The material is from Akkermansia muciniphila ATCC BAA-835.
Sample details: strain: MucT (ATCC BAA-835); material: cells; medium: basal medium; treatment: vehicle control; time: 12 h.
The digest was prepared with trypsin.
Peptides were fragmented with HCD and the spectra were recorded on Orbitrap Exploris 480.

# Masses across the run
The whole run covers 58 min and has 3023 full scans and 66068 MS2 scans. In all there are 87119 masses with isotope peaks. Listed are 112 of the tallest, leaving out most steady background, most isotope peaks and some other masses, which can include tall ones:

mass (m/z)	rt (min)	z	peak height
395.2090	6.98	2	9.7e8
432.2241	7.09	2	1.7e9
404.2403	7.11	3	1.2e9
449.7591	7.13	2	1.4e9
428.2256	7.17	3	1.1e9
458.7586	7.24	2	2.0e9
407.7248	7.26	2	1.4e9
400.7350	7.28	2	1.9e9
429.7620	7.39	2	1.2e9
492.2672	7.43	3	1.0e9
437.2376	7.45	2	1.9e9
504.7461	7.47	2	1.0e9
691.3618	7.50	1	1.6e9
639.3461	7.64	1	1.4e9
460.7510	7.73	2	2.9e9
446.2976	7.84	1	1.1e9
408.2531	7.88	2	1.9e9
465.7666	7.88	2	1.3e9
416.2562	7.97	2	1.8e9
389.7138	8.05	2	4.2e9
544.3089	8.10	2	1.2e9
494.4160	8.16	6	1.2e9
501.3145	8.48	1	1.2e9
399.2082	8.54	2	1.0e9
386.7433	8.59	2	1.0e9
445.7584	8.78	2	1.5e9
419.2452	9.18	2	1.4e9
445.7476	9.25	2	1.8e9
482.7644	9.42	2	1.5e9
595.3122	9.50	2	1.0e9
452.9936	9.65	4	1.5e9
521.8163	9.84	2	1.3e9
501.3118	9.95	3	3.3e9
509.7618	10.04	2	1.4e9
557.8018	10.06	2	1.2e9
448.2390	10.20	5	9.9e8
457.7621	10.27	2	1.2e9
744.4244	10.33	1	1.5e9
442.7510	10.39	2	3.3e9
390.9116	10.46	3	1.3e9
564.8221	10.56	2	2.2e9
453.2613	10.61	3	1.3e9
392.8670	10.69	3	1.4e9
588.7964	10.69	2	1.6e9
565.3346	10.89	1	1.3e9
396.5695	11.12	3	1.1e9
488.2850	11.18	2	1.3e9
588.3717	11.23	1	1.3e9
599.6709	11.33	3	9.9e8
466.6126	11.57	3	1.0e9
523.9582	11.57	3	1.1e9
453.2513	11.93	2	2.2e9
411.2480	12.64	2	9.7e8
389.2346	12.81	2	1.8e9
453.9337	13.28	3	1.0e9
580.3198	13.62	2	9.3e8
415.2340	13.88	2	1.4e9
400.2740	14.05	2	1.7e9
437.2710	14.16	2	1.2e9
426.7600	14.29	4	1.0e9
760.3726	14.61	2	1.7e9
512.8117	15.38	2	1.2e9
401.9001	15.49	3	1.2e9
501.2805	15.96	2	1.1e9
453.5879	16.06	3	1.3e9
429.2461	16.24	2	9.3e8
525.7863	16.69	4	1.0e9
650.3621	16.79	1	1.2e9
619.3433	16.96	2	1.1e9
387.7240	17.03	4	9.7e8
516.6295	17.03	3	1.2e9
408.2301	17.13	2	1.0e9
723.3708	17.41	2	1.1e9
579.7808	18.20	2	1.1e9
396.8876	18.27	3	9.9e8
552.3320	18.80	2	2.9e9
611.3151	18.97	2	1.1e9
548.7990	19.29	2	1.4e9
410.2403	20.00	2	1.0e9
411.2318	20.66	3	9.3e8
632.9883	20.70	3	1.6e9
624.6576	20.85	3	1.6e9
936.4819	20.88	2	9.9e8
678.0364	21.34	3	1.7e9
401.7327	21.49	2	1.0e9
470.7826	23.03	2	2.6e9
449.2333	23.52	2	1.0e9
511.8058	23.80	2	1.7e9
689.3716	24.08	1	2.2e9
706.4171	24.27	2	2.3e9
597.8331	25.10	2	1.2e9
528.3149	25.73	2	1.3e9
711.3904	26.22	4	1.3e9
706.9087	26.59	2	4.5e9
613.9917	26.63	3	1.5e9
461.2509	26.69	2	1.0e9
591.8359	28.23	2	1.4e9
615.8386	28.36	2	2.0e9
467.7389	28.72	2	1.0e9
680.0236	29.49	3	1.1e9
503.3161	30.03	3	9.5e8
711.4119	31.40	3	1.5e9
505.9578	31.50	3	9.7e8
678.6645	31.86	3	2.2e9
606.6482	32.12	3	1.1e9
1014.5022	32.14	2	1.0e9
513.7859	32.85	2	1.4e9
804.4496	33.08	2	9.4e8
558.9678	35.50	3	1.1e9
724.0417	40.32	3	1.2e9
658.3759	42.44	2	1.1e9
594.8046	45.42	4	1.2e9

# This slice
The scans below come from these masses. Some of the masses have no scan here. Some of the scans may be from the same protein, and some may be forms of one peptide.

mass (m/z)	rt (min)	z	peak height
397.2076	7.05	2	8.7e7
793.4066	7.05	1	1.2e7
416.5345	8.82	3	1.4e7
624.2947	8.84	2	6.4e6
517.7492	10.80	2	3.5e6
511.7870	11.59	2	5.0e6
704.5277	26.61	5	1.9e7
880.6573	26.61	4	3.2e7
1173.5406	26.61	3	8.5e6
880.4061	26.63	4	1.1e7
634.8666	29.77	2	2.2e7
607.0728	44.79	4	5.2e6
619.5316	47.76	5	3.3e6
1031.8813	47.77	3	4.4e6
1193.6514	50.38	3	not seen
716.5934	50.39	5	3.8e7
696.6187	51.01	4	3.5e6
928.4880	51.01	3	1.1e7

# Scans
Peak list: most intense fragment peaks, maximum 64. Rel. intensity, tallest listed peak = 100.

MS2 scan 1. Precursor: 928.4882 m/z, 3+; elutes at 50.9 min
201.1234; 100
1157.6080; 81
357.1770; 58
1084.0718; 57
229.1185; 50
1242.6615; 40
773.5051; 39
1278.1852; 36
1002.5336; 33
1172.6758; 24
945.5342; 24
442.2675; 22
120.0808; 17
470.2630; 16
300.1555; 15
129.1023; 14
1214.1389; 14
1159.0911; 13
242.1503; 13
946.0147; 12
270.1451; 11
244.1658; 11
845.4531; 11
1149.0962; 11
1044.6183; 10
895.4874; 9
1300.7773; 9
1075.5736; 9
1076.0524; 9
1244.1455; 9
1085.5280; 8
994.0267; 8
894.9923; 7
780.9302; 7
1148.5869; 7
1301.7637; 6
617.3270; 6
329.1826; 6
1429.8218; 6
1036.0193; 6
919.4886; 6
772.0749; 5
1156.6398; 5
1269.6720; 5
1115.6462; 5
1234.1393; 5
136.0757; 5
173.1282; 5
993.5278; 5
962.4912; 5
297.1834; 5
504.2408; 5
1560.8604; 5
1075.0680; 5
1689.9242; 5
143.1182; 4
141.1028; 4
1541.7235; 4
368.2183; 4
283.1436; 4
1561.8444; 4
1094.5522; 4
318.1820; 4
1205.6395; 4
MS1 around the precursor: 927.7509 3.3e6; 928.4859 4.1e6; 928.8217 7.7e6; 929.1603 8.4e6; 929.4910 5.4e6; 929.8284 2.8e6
First choice: DIAGLFYNTVEMEKGAVGDIRIFPK
P(correct): 99%
Peak annotations: 244.1658 (y2), 773.5051 (y6), 945.5342 (y8), 1044.6183 (y9), 1115.6462 (y10), 1172.6758 (y11), 1300.7773 (y12), 1429.8218 (y13), 1560.8604 (y14), 780.9302 (y14^2+), 1689.9242 (y15), 845.4531 (y15^2+), 894.9923 (y16^2+), 1002.5336 (y18^2+), 1084.0718 (y19^2+), 1157.6080 (y20^2+), 1214.1389 (y21^2+), 1242.6615 (y22^2+), 1278.1852 (y23^2+), 229.1185 (b2), 300.1555 (b3), 357.1770 (b4), 470.2630 (b5), 617.3270 (b6), 1094.5522 (b10), 129.1023 (y1-18), 993.5278 (y18-18^2+), 994.0267 (y18-17^2+), 1075.0680 (y19-18^2+), 1148.5869 (y20-18^2+), 1149.0962 (y20-17^2+), 1205.6395 (y21-17^2+), 1234.1393 (y22-17^2+), 1269.6720 (y23-17^2+), 201.1234 (a2), 329.1826 (a4), 442.2675 (a5), 242.1503 (int(IAG)), 318.1820 (int(GLF)), 120.0808 (imm. F), 136.0757 (imm. Y), 895.4874 (y16^2+ isotope), 1075.5736 (y19-18^2+ isotope)

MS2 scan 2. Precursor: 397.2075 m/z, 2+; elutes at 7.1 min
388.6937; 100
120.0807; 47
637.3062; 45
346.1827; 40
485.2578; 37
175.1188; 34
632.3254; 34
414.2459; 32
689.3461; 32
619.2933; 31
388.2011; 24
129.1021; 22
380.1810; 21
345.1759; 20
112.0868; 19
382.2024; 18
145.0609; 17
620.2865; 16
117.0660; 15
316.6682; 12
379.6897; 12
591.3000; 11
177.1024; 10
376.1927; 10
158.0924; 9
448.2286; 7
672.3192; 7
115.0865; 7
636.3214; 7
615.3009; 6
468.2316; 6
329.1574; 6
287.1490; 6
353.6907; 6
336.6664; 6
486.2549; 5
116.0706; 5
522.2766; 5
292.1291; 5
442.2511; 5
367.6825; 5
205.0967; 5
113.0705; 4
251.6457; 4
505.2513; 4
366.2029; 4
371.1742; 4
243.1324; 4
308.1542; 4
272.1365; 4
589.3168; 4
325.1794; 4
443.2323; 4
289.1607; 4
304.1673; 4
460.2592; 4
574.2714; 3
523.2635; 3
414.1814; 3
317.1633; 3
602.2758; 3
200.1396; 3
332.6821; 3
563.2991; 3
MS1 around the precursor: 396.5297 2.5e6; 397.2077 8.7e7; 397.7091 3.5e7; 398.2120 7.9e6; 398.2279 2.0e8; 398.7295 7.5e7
First choice: SGFRGNR
P(correct): 99%
Peak annotations: 175.1188 (y1), 289.1607 (y2), 346.1827 (y3), 251.6457 (y4^2+), 325.1794 (y5^2+), 353.6907 (y6^2+), 145.0609 (b2), 292.1291 (b3), 448.2286 (b4), 505.2513 (b5), 619.2933 (b6), 158.0924 (y1-17), 272.1365 (y2-17), 329.1574 (y3-17), 485.2578 (y4-17), 243.1324 (y4-17^2+), 632.3254 (y5-17), 316.6682 (y5-17^2+), 689.3461 (y6-17), 345.1759 (y6-17^2+), 117.0660 (a2), 591.3000 (a6), 388.2011 (precursor-18^2+), 388.6937 (precursor-17^2+), 177.1024 (int(GF-28)), 205.0967 (int(GF)), 112.0868 (imm. R-17), 120.0807 (imm. F)

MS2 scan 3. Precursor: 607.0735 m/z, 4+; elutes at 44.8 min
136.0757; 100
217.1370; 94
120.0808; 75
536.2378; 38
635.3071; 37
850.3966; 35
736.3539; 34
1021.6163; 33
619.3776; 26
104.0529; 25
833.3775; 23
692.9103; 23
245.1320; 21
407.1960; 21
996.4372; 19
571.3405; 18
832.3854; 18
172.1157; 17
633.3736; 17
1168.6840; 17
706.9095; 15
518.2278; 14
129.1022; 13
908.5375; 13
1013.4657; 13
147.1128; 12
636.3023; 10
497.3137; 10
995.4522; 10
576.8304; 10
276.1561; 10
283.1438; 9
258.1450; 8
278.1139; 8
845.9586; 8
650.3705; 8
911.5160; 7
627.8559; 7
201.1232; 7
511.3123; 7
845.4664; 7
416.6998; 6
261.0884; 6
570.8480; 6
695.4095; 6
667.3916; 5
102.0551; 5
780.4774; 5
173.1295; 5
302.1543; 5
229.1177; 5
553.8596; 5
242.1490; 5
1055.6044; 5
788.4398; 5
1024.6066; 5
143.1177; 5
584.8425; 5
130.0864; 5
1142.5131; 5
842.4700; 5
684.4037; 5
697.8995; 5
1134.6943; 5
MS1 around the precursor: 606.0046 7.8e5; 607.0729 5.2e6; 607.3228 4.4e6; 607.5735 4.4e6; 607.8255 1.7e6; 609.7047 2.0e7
First choice: MIGLRPKDIAGLFYNTVEMEK
P(correct): 99%
Peak annotations: 147.1128 (y1), 276.1561 (y2), 407.1960 (y3), 536.2378 (y4), 635.3071 (y5), 736.3539 (y6), 850.3966 (y7), 1013.4657 (y8), 245.1320 (b2), 302.1543 (b3), 571.3405 (b5), 911.5160 (b8), 1024.6066 (b9), 576.8304 (b11^2+), 633.3736 (b12^2+), 706.9095 (b13^2+), 788.4398 (b14^2+), 845.4664 (b15^2+), 129.1022 (y1-18), 130.0864 (y1-17), 258.1450 (y2-18), 518.2278 (y4-18), 832.3854 (y7-18), 833.3775 (y7-17), 416.6998 (y7-18^2+), 995.4522 (y8-18), 996.4372 (y8-17), 1142.5131 (y9-18), 697.8995 (b13-18^2+), 217.1370 (a2), 173.1295 (int(TV-28)), 201.1232 (int(TV)), 229.1177 (int(DI)), 242.1490 (int(IAG)), 261.0884 (int(EM)), 278.1139 (int(YN)), 102.0551 (imm. E), 104.0529 (imm. M), 120.0808 (imm. F), 136.0757 (imm. Y)

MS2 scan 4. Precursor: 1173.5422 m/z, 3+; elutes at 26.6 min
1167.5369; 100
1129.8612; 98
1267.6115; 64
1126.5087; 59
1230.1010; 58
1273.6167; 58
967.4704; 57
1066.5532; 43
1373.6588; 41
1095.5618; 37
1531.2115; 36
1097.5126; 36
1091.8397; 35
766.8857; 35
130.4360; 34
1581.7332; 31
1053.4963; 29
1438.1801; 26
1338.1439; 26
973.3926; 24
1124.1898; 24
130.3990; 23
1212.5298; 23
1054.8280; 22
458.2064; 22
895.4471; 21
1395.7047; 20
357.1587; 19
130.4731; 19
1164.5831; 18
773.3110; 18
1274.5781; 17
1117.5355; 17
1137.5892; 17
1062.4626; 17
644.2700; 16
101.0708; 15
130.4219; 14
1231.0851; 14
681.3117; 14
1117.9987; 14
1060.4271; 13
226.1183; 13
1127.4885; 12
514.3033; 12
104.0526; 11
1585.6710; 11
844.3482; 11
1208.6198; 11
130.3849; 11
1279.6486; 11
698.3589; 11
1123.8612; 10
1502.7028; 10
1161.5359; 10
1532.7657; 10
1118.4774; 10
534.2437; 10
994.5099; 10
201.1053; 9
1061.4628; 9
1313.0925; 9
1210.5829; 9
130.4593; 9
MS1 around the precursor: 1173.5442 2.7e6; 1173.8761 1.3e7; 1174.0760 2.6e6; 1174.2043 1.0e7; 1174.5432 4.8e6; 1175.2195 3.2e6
First choice: MPQTGEEAESPQKGDSWQHKGDTVTLFMNGGR
P(correct): 99%
Peak annotations: 534.2437 (y5), 681.3117 (y6), 895.4471 (y8), 994.5099 (y9), 1095.5618 (y10), 1210.5829 (y11), 1267.6115 (y12), 1395.7047 (y13), 698.3589 (y13^2+), 1532.7657 (y14), 766.8857 (y14^2+), 967.4704 (y17^2+), 1053.4963 (y19^2+), 1117.5355 (y20^2+), 1230.1010 (y22^2+), 1273.6167 (y23^2+), 1338.1439 (y24^2+), 1373.6588 (y25^2+), 1438.1801 (y26^2+), 1502.7028 (y27^2+), 1531.2115 (y28^2+), 1581.7332 (y29^2+), 1054.8280 (y29^3+), 1097.5126 (y30^3+), 1129.8612 (y31^3+), 357.1587 (b3), 458.2064 (b4), 644.2700 (b6), 773.3110 (b7), 844.3482 (b8), 973.3926 (b9), 1060.4271 (b10), 1585.6710 (b15), 1062.4626 (b19^2+), 1126.5087 (b20^2+), 1212.5298 (b22^2+), 1117.9987 (b20-17^2+), 201.1053 (a2), 1167.5369 (precursor-18^3+), 226.1183 (int(PQ)), 101.0708 (imm. Q), 104.0526 (imm. M)

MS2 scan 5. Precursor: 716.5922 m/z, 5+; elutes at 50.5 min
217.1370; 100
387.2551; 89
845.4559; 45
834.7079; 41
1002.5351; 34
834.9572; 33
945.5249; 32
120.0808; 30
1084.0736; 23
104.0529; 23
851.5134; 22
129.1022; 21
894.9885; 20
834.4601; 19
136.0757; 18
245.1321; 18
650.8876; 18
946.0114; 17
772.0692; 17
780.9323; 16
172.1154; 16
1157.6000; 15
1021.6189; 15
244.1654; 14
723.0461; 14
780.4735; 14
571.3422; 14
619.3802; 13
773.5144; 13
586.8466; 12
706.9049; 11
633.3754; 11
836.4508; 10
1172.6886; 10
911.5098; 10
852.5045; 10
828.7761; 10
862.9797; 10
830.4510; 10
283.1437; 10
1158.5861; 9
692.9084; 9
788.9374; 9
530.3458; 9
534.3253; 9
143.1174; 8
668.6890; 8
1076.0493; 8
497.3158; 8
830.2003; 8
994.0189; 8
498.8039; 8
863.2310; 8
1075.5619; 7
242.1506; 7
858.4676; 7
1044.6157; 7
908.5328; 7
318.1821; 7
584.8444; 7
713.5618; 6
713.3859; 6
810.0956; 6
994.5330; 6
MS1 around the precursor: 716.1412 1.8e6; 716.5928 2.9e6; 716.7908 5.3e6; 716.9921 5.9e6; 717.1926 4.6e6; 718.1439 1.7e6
Compared with scan 1, the neutral mass is about 795.48 Da heavier. Recurring here: that scan's y6, y9, y11, y14^2+, y16^2+, y18^2+, y19^2+ and y20^2+.
First choice: MIGLRPKDIAGLFYNTVEMEKGAVGDIRIFPK
P(correct): 99%
Peak annotations: 244.1654 (y2), 773.5144 (y6), 387.2551 (y6^2+), 1044.6157 (y9), 1172.6886 (y11), 586.8466 (y11^2+), 650.8876 (y12^2+), 780.9323 (y14^2+), 894.9885 (y16^2+), 1002.5351 (y18^2+), 668.6890 (y18^3+), 1084.0736 (y19^2+), 723.0461 (y19^3+), 1157.6000 (y20^2+), 772.0692 (y20^3+), 828.7761 (y22^3+), 245.1321 (b2), 571.3422 (b5), 911.5098 (b8), 633.3754 (b12^2+), 706.9049 (b13^2+), 845.4559 (b15^2+), 945.5249 (b17^2+), 1075.5619 (b19^2+), 129.1022 (y1-18), 994.0189 (y18-17^2+), 836.4508 (b15-18^2+), 217.1370 (a2), 242.1506 (int(IAG)), 318.1821 (int(GLF)), 530.3458 (int(IRIF)), 104.0529 (imm. M), 120.0808 (imm. F), 136.0757 (imm. Y)

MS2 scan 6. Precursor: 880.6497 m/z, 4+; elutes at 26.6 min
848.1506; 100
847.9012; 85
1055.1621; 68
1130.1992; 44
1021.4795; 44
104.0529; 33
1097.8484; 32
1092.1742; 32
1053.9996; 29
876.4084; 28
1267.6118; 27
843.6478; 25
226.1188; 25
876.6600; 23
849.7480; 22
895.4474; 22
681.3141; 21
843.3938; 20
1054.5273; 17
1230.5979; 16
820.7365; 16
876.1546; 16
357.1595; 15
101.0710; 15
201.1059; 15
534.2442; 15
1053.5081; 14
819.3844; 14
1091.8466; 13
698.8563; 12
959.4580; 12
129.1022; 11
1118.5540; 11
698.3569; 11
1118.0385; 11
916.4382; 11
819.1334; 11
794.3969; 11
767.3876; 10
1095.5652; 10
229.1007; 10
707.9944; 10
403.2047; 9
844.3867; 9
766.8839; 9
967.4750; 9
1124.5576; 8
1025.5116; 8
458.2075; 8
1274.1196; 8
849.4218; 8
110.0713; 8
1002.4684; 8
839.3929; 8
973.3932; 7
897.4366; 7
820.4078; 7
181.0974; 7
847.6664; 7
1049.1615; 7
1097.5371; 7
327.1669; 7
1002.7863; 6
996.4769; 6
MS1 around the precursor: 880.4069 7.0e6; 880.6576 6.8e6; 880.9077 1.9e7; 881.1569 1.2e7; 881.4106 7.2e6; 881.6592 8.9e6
First choice: MPQTGEEAESPQ[Deamidated]KGDSWQHKGDTVTLFMNGGR
P(correct): 45%
Could also be: MPQTGEEAESPQKGDSWQ[Deamidated]HKGDTVTLFMNGGR [30%]; something unlisted [25%]
Localization is not certain.
Peak annotations, assuming the first: 403.2047 (y4), 534.2442 (y5), 681.3141 (y6), 794.3969 (y7), 895.4474 (y8), 1095.5652 (y10), 1267.6118 (y12), 698.3569 (y13^2+), 766.8839 (y14^2+), 967.4750 (y17^2+), 1053.5081 (y19^2+), 1230.5979 (y22^2+), 820.7365 (y22^3+), 1274.1196 (y23^2+), 849.7480 (y23^3+), 916.4382 (y25^3+), 959.4580 (y26^3+), 1002.4684 (y27^3+), 1021.4795 (y28^3+), 1055.1621 (y29^3+), 1097.8484 (y30^3+), 1130.1992 (y31^3+), 847.9012 (y31^4+), 229.1007 (b2), 357.1595 (b3), 458.2075 (b4), 973.3932 (b9), 201.1059 (a2), 876.1546 (precursor-18^4+), 876.4084 (precursor-17^4+), 226.1188 (int(PQ)), 327.1669 (int(PQT)), 101.0710 (imm. Q), 104.0529 (imm. M), 110.0713 (imm. H), 698.8563 (y13^2+ isotope), 767.3876 (y14^2+ isotope), 848.1506 (y31^4+ isotope), 876.6600 (precursor-17^4+ isotope)

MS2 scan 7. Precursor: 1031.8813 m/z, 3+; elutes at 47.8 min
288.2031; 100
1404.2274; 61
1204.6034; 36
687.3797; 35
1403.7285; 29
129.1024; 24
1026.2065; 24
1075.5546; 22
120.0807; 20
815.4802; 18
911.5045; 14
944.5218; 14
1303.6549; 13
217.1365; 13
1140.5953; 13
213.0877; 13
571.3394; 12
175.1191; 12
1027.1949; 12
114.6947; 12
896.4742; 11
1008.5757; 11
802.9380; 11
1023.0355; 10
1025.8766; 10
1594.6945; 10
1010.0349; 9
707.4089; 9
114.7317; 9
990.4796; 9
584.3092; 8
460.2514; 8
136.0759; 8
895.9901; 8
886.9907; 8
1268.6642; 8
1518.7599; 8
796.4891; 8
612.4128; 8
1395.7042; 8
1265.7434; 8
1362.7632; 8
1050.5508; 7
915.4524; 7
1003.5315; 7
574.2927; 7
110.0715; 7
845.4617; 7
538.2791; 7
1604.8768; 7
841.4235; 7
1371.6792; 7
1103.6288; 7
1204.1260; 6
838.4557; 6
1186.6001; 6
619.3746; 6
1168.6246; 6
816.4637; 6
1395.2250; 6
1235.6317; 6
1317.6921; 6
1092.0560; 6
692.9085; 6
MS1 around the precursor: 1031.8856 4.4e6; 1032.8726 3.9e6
Against scan 5, the neutral mass is about 485.30 Da lighter. Shared peaks include scan 5's b5, b8 and b15^2+. Shifted by that mass, divided by the ion's charge: that scan's y6 to 288.2031 (y2 here), y11 to 687.3797 (y7 here), y14^2+ to 538.2791 (y10^2+ here), y19^2+ to 841.4235 (y15^2+ here).
First choice: MIGLRPKDIAGLFYNTVEMEKGAVGDIR
P(correct): 99%
Peak annotations: 175.1191 (y1), 288.2031 (y2), 460.2514 (y4), 687.3797 (y7), 815.4802 (y8), 944.5218 (y9), 1075.5546 (y10), 538.2791 (y10^2+), 1204.6034 (y11), 1303.6549 (y12), 1518.7599 (y14), 841.4235 (y15^2+), 1092.0560 (y20^2+), 571.3394 (b5), 796.4891 (b7), 911.5045 (b8), 1265.7434 (b12), 845.4617 (b15^2+), 895.9901 (b16^2+), 1010.0349 (b18^2+), 1204.1260 (b21^2+), 1317.6921 (b24^2+), 1403.7285 (b26^2+), 1186.6001 (y11-18), 886.9907 (b16-18^2+), 1395.2250 (b26-17^2+), 217.1365 (a2), 1025.8766 (precursor-18^3+), 1026.2065 (precursor-17^3+), 120.0807 (imm. F), 136.0759 (imm. Y), 1404.2274 (b26^2+ isotope)

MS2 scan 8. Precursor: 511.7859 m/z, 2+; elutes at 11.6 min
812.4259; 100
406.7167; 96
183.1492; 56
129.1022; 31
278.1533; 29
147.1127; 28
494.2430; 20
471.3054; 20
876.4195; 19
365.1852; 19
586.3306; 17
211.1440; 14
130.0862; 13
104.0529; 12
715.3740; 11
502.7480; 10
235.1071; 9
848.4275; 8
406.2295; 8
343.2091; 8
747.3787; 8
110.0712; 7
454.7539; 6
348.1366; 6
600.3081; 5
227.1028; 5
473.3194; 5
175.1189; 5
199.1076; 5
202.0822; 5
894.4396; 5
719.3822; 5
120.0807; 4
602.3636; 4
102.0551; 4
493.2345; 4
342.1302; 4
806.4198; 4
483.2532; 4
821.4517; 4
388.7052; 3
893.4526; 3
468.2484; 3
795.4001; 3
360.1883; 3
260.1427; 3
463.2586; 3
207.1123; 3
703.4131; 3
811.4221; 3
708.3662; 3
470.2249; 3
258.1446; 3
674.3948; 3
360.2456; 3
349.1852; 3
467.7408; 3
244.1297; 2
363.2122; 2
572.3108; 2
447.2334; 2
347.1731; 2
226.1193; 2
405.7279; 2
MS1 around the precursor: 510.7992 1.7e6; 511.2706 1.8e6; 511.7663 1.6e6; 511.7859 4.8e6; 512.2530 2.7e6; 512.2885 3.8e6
First choice: PIPEDKPAR
P(correct): 99%
Peak annotations: 175.1189 (y1), 343.2091 (y3), 471.3054 (y4), 586.3306 (y5), 715.3740 (y6), 812.4259 (y7), 406.7167 (y7^2+), 463.2586 (y8^2+), 211.1440 (b2), 349.1852 (y6-18^2+), 795.4001 (y7-17), 183.1492 (a2), 199.1076 (int(PE-28)), 227.1028 (int(PE)), 244.1297 (int(DK)), 342.1302 (int(PED)), 470.2249 (int(PEDK)), 102.0551 (imm. E)

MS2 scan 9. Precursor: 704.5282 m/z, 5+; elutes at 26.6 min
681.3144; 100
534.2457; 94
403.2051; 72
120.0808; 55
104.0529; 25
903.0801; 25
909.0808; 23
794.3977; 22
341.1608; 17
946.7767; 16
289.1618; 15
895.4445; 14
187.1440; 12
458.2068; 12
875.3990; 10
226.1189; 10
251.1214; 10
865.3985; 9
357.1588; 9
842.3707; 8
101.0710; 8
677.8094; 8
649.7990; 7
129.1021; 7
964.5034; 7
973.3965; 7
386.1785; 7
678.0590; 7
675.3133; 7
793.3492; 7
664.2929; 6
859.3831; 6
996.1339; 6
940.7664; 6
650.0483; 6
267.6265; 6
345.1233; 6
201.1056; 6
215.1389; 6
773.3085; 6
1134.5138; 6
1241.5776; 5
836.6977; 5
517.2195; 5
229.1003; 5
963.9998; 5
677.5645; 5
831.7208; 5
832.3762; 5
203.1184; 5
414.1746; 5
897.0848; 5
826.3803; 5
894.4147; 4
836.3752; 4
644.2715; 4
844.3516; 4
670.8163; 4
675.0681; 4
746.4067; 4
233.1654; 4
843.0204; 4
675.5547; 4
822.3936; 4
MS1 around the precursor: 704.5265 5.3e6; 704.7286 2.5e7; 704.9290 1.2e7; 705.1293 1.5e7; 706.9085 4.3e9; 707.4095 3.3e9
Same neutral mass as scan 4, in a different charge state and at about the same time. Shared peaks include that scan's b4, b6, b7, b8, b9, y5, y6 and y8.
First choice: MPQTGEEAESPQKGDSWQHKGDTVTLFMNGGR
P(correct): 90%
Peak annotations: 289.1618 (y3), 403.2051 (y4), 534.2457 (y5), 267.6265 (y5^2+), 681.3144 (y6), 341.1608 (y6^2+), 794.3977 (y7), 895.4445 (y8), 229.1003 (b2), 357.1588 (b3), 458.2068 (b4), 644.2715 (b6), 773.3085 (b7), 844.3516 (b8), 973.3965 (b9), 793.3492 (b15^2+), 842.3707 (b23^3+), 875.3990 (b24^3+), 909.0808 (b25^3+), 946.7767 (b26^3+), 386.1785 (y4-17), 517.2195 (y5-17), 664.2929 (y6-17), 201.1056 (a2), 187.1440 (int(TL-28)), 215.1389 (int(TL)), 226.1189 (int(PQ)), 101.0710 (imm. Q), 104.0529 (imm. M), 120.0808 (imm. F)

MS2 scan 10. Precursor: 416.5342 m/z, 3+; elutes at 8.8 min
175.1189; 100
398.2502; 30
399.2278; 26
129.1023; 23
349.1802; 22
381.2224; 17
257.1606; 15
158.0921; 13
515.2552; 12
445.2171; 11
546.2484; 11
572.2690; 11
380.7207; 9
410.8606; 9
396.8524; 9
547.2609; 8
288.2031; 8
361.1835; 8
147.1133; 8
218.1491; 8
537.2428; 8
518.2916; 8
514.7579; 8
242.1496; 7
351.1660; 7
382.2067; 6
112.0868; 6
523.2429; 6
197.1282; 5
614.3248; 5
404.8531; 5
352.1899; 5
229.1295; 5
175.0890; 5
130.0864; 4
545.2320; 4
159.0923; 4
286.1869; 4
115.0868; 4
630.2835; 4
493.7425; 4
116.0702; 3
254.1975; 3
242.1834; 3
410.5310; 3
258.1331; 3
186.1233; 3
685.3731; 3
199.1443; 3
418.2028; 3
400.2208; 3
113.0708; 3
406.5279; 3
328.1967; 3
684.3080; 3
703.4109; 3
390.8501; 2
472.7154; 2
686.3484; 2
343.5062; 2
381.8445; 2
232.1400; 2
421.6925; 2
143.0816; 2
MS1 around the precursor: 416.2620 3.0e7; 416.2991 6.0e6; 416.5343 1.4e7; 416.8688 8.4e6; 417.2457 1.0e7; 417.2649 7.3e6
First choice: SDRGERWGER
P(correct): 99%
Peak annotations: 175.1189 (y1), 361.1835 (y3), 547.2609 (y4), 352.1899 (y5^2+), 445.2171 (y7^2+), 349.1802 (y8^3+), 545.2320 (b5), 351.1660 (b6^2+), 472.7154 (b8^2+), 537.2428 (b9^2+), 158.0921 (y1-17), 514.7579 (y8-17^2+), 572.2690 (y9-17^2+), 684.3080 (b6-17), 410.5310 (precursor-18^3+), 410.8606 (precursor-17^3+), 112.0868 (imm. R-17), 159.0923 (imm. W)

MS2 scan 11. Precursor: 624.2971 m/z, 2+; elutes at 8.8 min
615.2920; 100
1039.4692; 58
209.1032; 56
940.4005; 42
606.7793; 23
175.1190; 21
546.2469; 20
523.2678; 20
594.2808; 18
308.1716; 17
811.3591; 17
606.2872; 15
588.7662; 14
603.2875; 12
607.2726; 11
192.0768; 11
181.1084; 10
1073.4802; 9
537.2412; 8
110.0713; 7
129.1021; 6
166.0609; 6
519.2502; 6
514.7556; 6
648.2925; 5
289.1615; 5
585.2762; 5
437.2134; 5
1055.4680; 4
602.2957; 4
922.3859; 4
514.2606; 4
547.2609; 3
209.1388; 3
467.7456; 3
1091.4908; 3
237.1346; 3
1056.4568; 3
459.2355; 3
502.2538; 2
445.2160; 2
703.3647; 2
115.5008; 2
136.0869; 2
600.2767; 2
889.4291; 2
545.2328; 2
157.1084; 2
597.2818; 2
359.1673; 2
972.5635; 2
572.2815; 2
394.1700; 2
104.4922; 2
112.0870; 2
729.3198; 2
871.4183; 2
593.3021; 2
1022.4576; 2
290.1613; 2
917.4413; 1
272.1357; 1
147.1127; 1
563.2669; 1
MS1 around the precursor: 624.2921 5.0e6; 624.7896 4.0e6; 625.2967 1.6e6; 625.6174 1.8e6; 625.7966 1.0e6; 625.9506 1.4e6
Same neutral mass as scan 10, in a different charge state and at about the same time. Recurring here: scan 10's b5, b9^2+, y1, y4 and y7^2+.
First choice: SDRGERWGER
P(correct): 99%
Peak annotations: 175.1190 (y1), 547.2609 (y4), 703.3647 (y5), 889.4291 (y7), 445.2160 (y7^2+), 523.2678 (y8^2+), 359.1673 (b3), 545.2328 (b5), 1073.4802 (b9), 537.2412 (b9^2+), 157.1084 (y1-18), 871.4183 (y7-18), 514.2606 (y8-18^2+), 514.7556 (y8-17^2+), 1055.4680 (b9-18), 1056.4568 (b9-17), 615.2920 (precursor-18^2+), 112.0870 (imm. R-17)

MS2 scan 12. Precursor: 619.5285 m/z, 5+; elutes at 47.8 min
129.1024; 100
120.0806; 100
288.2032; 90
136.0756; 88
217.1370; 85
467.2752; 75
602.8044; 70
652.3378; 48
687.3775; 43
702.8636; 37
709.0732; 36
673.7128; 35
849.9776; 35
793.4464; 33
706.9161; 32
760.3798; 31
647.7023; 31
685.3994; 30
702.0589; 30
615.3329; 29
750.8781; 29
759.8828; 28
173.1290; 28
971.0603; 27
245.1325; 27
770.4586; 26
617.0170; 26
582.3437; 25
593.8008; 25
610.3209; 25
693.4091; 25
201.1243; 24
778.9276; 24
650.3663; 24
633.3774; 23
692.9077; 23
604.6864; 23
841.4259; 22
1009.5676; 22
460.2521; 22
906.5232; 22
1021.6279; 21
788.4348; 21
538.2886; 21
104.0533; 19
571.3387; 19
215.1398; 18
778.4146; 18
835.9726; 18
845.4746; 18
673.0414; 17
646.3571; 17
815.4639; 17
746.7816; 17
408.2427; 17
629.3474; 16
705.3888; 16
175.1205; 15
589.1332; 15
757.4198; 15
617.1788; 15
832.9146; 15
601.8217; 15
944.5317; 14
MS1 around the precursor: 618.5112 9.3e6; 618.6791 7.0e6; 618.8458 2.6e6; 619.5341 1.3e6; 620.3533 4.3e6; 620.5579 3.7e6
Same neutral mass as scan 7, in a different charge state and at about the same time. The peaks in common include that scan's y1, y2, y4, y7, y8, y9, y10^2+ and y15^2+.
First choice: MIGLRPKDIAGLFYNTVEMEKGAVGDIR
P(correct): 99%
Peak annotations: 175.1205 (y1), 288.2032 (y2), 460.2521 (y4), 687.3775 (y7), 815.4639 (y8), 408.2427 (y8^2+), 944.5317 (y9), 538.2886 (y10^2+), 602.8044 (y11^2+), 652.3378 (y12^2+), 702.8636 (y13^2+), 759.8828 (y14^2+), 841.4259 (y15^2+), 245.1325 (b2), 571.3387 (b5), 633.3774 (b12^2+), 706.9161 (b13^2+), 788.4348 (b14^2+), 845.4746 (b15^2+), 760.3798 (b20^3+), 593.8008 (y11-18^2+), 750.8781 (y14-18^2+), 832.9146 (y15-17^2+), 217.1370 (a2), 173.1290 (int(TV-28)), 201.1243 (int(TV)), 104.0533 (imm. M), 120.0806 (imm. F), 136.0756 (imm. Y)

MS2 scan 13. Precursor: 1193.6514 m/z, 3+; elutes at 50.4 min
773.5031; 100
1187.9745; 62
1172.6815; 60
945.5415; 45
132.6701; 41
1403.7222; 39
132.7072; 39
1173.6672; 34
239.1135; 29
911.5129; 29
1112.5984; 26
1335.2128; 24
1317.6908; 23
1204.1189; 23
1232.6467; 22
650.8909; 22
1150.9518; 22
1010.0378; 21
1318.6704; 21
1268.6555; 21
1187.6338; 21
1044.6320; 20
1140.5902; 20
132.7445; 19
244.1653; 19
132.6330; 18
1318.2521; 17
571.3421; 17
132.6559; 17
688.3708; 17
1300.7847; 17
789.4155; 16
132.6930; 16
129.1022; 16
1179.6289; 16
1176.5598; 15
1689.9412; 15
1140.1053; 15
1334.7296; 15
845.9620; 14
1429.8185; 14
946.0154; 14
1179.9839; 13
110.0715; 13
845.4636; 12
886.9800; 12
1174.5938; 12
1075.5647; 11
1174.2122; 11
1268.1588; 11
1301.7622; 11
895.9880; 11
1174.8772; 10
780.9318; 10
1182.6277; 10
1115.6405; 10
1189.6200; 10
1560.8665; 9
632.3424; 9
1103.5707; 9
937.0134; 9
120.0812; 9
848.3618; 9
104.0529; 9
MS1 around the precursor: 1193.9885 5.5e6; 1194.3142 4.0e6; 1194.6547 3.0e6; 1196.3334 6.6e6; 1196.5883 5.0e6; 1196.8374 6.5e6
The same neutral mass as scan 5, at another charge and at about the same time. Recurring here: scan 5's b15^2+, b19^2+, y2, y6, y9, y11, y12^2+ and y14^2+.
First choice: MIGLRPKDIAGLFYNTVEMEKGAVGDIRIFPK
P(correct): 90%
Peak annotations: 244.1653 (y2), 773.5031 (y6), 945.5415 (y8), 1044.6320 (y9), 1115.6405 (y10), 1172.6815 (y11), 1300.7847 (y12), 650.8909 (y12^2+), 1429.8185 (y13), 1560.8665 (y14), 780.9318 (y14^2+), 1334.7296 (y24^2+), 571.3421 (b5), 911.5129 (b8), 1689.9412 (b15), 845.4636 (b15^2+), 895.9880 (b16^2+), 1010.0378 (b18^2+), 1075.5647 (b19^2+), 1204.1189 (b21^2+), 1232.6467 (b22^2+), 1268.1588 (b23^2+), 1317.6908 (b24^2+), 1403.7222 (b26^2+), 129.1022 (y1-18), 886.9800 (b16-18^2+), 937.0134 (b17-17^2+), 1187.6338 (precursor-18^3+), 1187.9745 (precursor-17^3+), 104.0529 (imm. M), 120.0812 (imm. F), 845.9620 (b15^2+ isotope), 1268.6555 (b23^2+ isotope)

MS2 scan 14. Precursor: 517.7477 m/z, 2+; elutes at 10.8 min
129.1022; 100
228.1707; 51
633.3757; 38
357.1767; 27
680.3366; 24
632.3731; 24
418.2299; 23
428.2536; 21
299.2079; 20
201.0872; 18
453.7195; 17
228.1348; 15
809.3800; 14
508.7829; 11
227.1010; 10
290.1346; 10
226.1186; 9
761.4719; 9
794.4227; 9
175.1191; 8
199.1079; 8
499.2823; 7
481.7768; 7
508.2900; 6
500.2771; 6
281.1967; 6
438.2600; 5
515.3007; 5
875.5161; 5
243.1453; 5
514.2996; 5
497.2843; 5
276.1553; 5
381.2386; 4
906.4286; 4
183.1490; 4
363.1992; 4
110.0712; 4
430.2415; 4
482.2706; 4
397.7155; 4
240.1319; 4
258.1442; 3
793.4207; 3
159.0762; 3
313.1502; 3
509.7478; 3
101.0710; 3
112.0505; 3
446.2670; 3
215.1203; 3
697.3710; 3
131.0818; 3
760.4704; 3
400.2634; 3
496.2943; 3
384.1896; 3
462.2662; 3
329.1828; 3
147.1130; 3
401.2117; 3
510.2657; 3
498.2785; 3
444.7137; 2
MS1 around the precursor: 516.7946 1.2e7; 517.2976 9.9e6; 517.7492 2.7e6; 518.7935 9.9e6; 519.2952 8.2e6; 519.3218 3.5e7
First choice: GAPEYSGTPR
P(correct): 90%
Peak annotations: 175.1191 (y1), 430.2415 (y4), 680.3366 (y6), 809.3800 (y7), 906.4286 (y8), 453.7195 (y8^2+), 226.1186 (b3), 444.7137 (y8-18^2+), 101.0710 (a2)

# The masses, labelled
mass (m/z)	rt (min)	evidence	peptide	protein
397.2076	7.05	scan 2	SGFRGNR	RNA helicase (B2UNH8)
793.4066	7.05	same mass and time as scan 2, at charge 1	SGFRGNR	RNA helicase (B2UNH8)
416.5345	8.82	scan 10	SDRGERWGER	RNA helicase (B2UNH8)
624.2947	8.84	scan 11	SDRGERWGER	RNA helicase (B2UNH8)
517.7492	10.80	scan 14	GAPEYSGTPR	RNA helicase (B2UNH8)
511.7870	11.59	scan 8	PIPEDKPAR	RNA helicase (B2UNH8)
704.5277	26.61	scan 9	MPQTGEEAESPQKGDSWQHKGDTVTLFMNGGR	RNA helicase (B2UNH8)
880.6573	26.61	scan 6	MPQTGEEAESPQ[Deamidated]KGDSWQHKGDTVTLFMNGGR (only a guess)	RNA helicase (B2UNH8), if the peptide is right
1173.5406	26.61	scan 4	MPQTGEEAESPQKGDSWQHKGDTVTLFMNGGR	RNA helicase (B2UNH8)
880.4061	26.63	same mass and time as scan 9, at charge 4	MPQTGEEAESPQKGDSWQHKGDTVTLFMNGGR	RNA helicase (B2UNH8)
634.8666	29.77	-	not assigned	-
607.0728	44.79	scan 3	MIGLRPKDIAGLFYNTVEMEK	RNA helicase (B2UNH8)
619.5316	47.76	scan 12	MIGLRPKDIAGLFYNTVEMEKGAVGDIR	RNA helicase (B2UNH8)
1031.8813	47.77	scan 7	MIGLRPKDIAGLFYNTVEMEKGAVGDIR	RNA helicase (B2UNH8)
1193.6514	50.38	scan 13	MIGLRPKDIAGLFYNTVEMEKGAVGDIRIFPK	RNA helicase (B2UNH8)
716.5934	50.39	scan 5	MIGLRPKDIAGLFYNTVEMEKGAVGDIRIFPK	RNA helicase (B2UNH8)
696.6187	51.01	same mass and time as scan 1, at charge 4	DIAGLFYNTVEMEKGAVGDIRIFPK	RNA helicase (B2UNH8)
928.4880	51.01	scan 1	DIAGLFYNTVEMEKGAVGDIRIFPK	RNA helicase (B2UNH8)

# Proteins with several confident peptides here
- Scans 1, 2, 3, 4, 5, 7, 8, 9, 10, 11, 12, 13 and 14: 9 peptides of RNA helicase (Amuc_0452, B2UNH8). These scans cover residues 432-440, 445-508, 543-552, 574-580 and 585-594 of its 604 residues. Scan 6 may belong here too.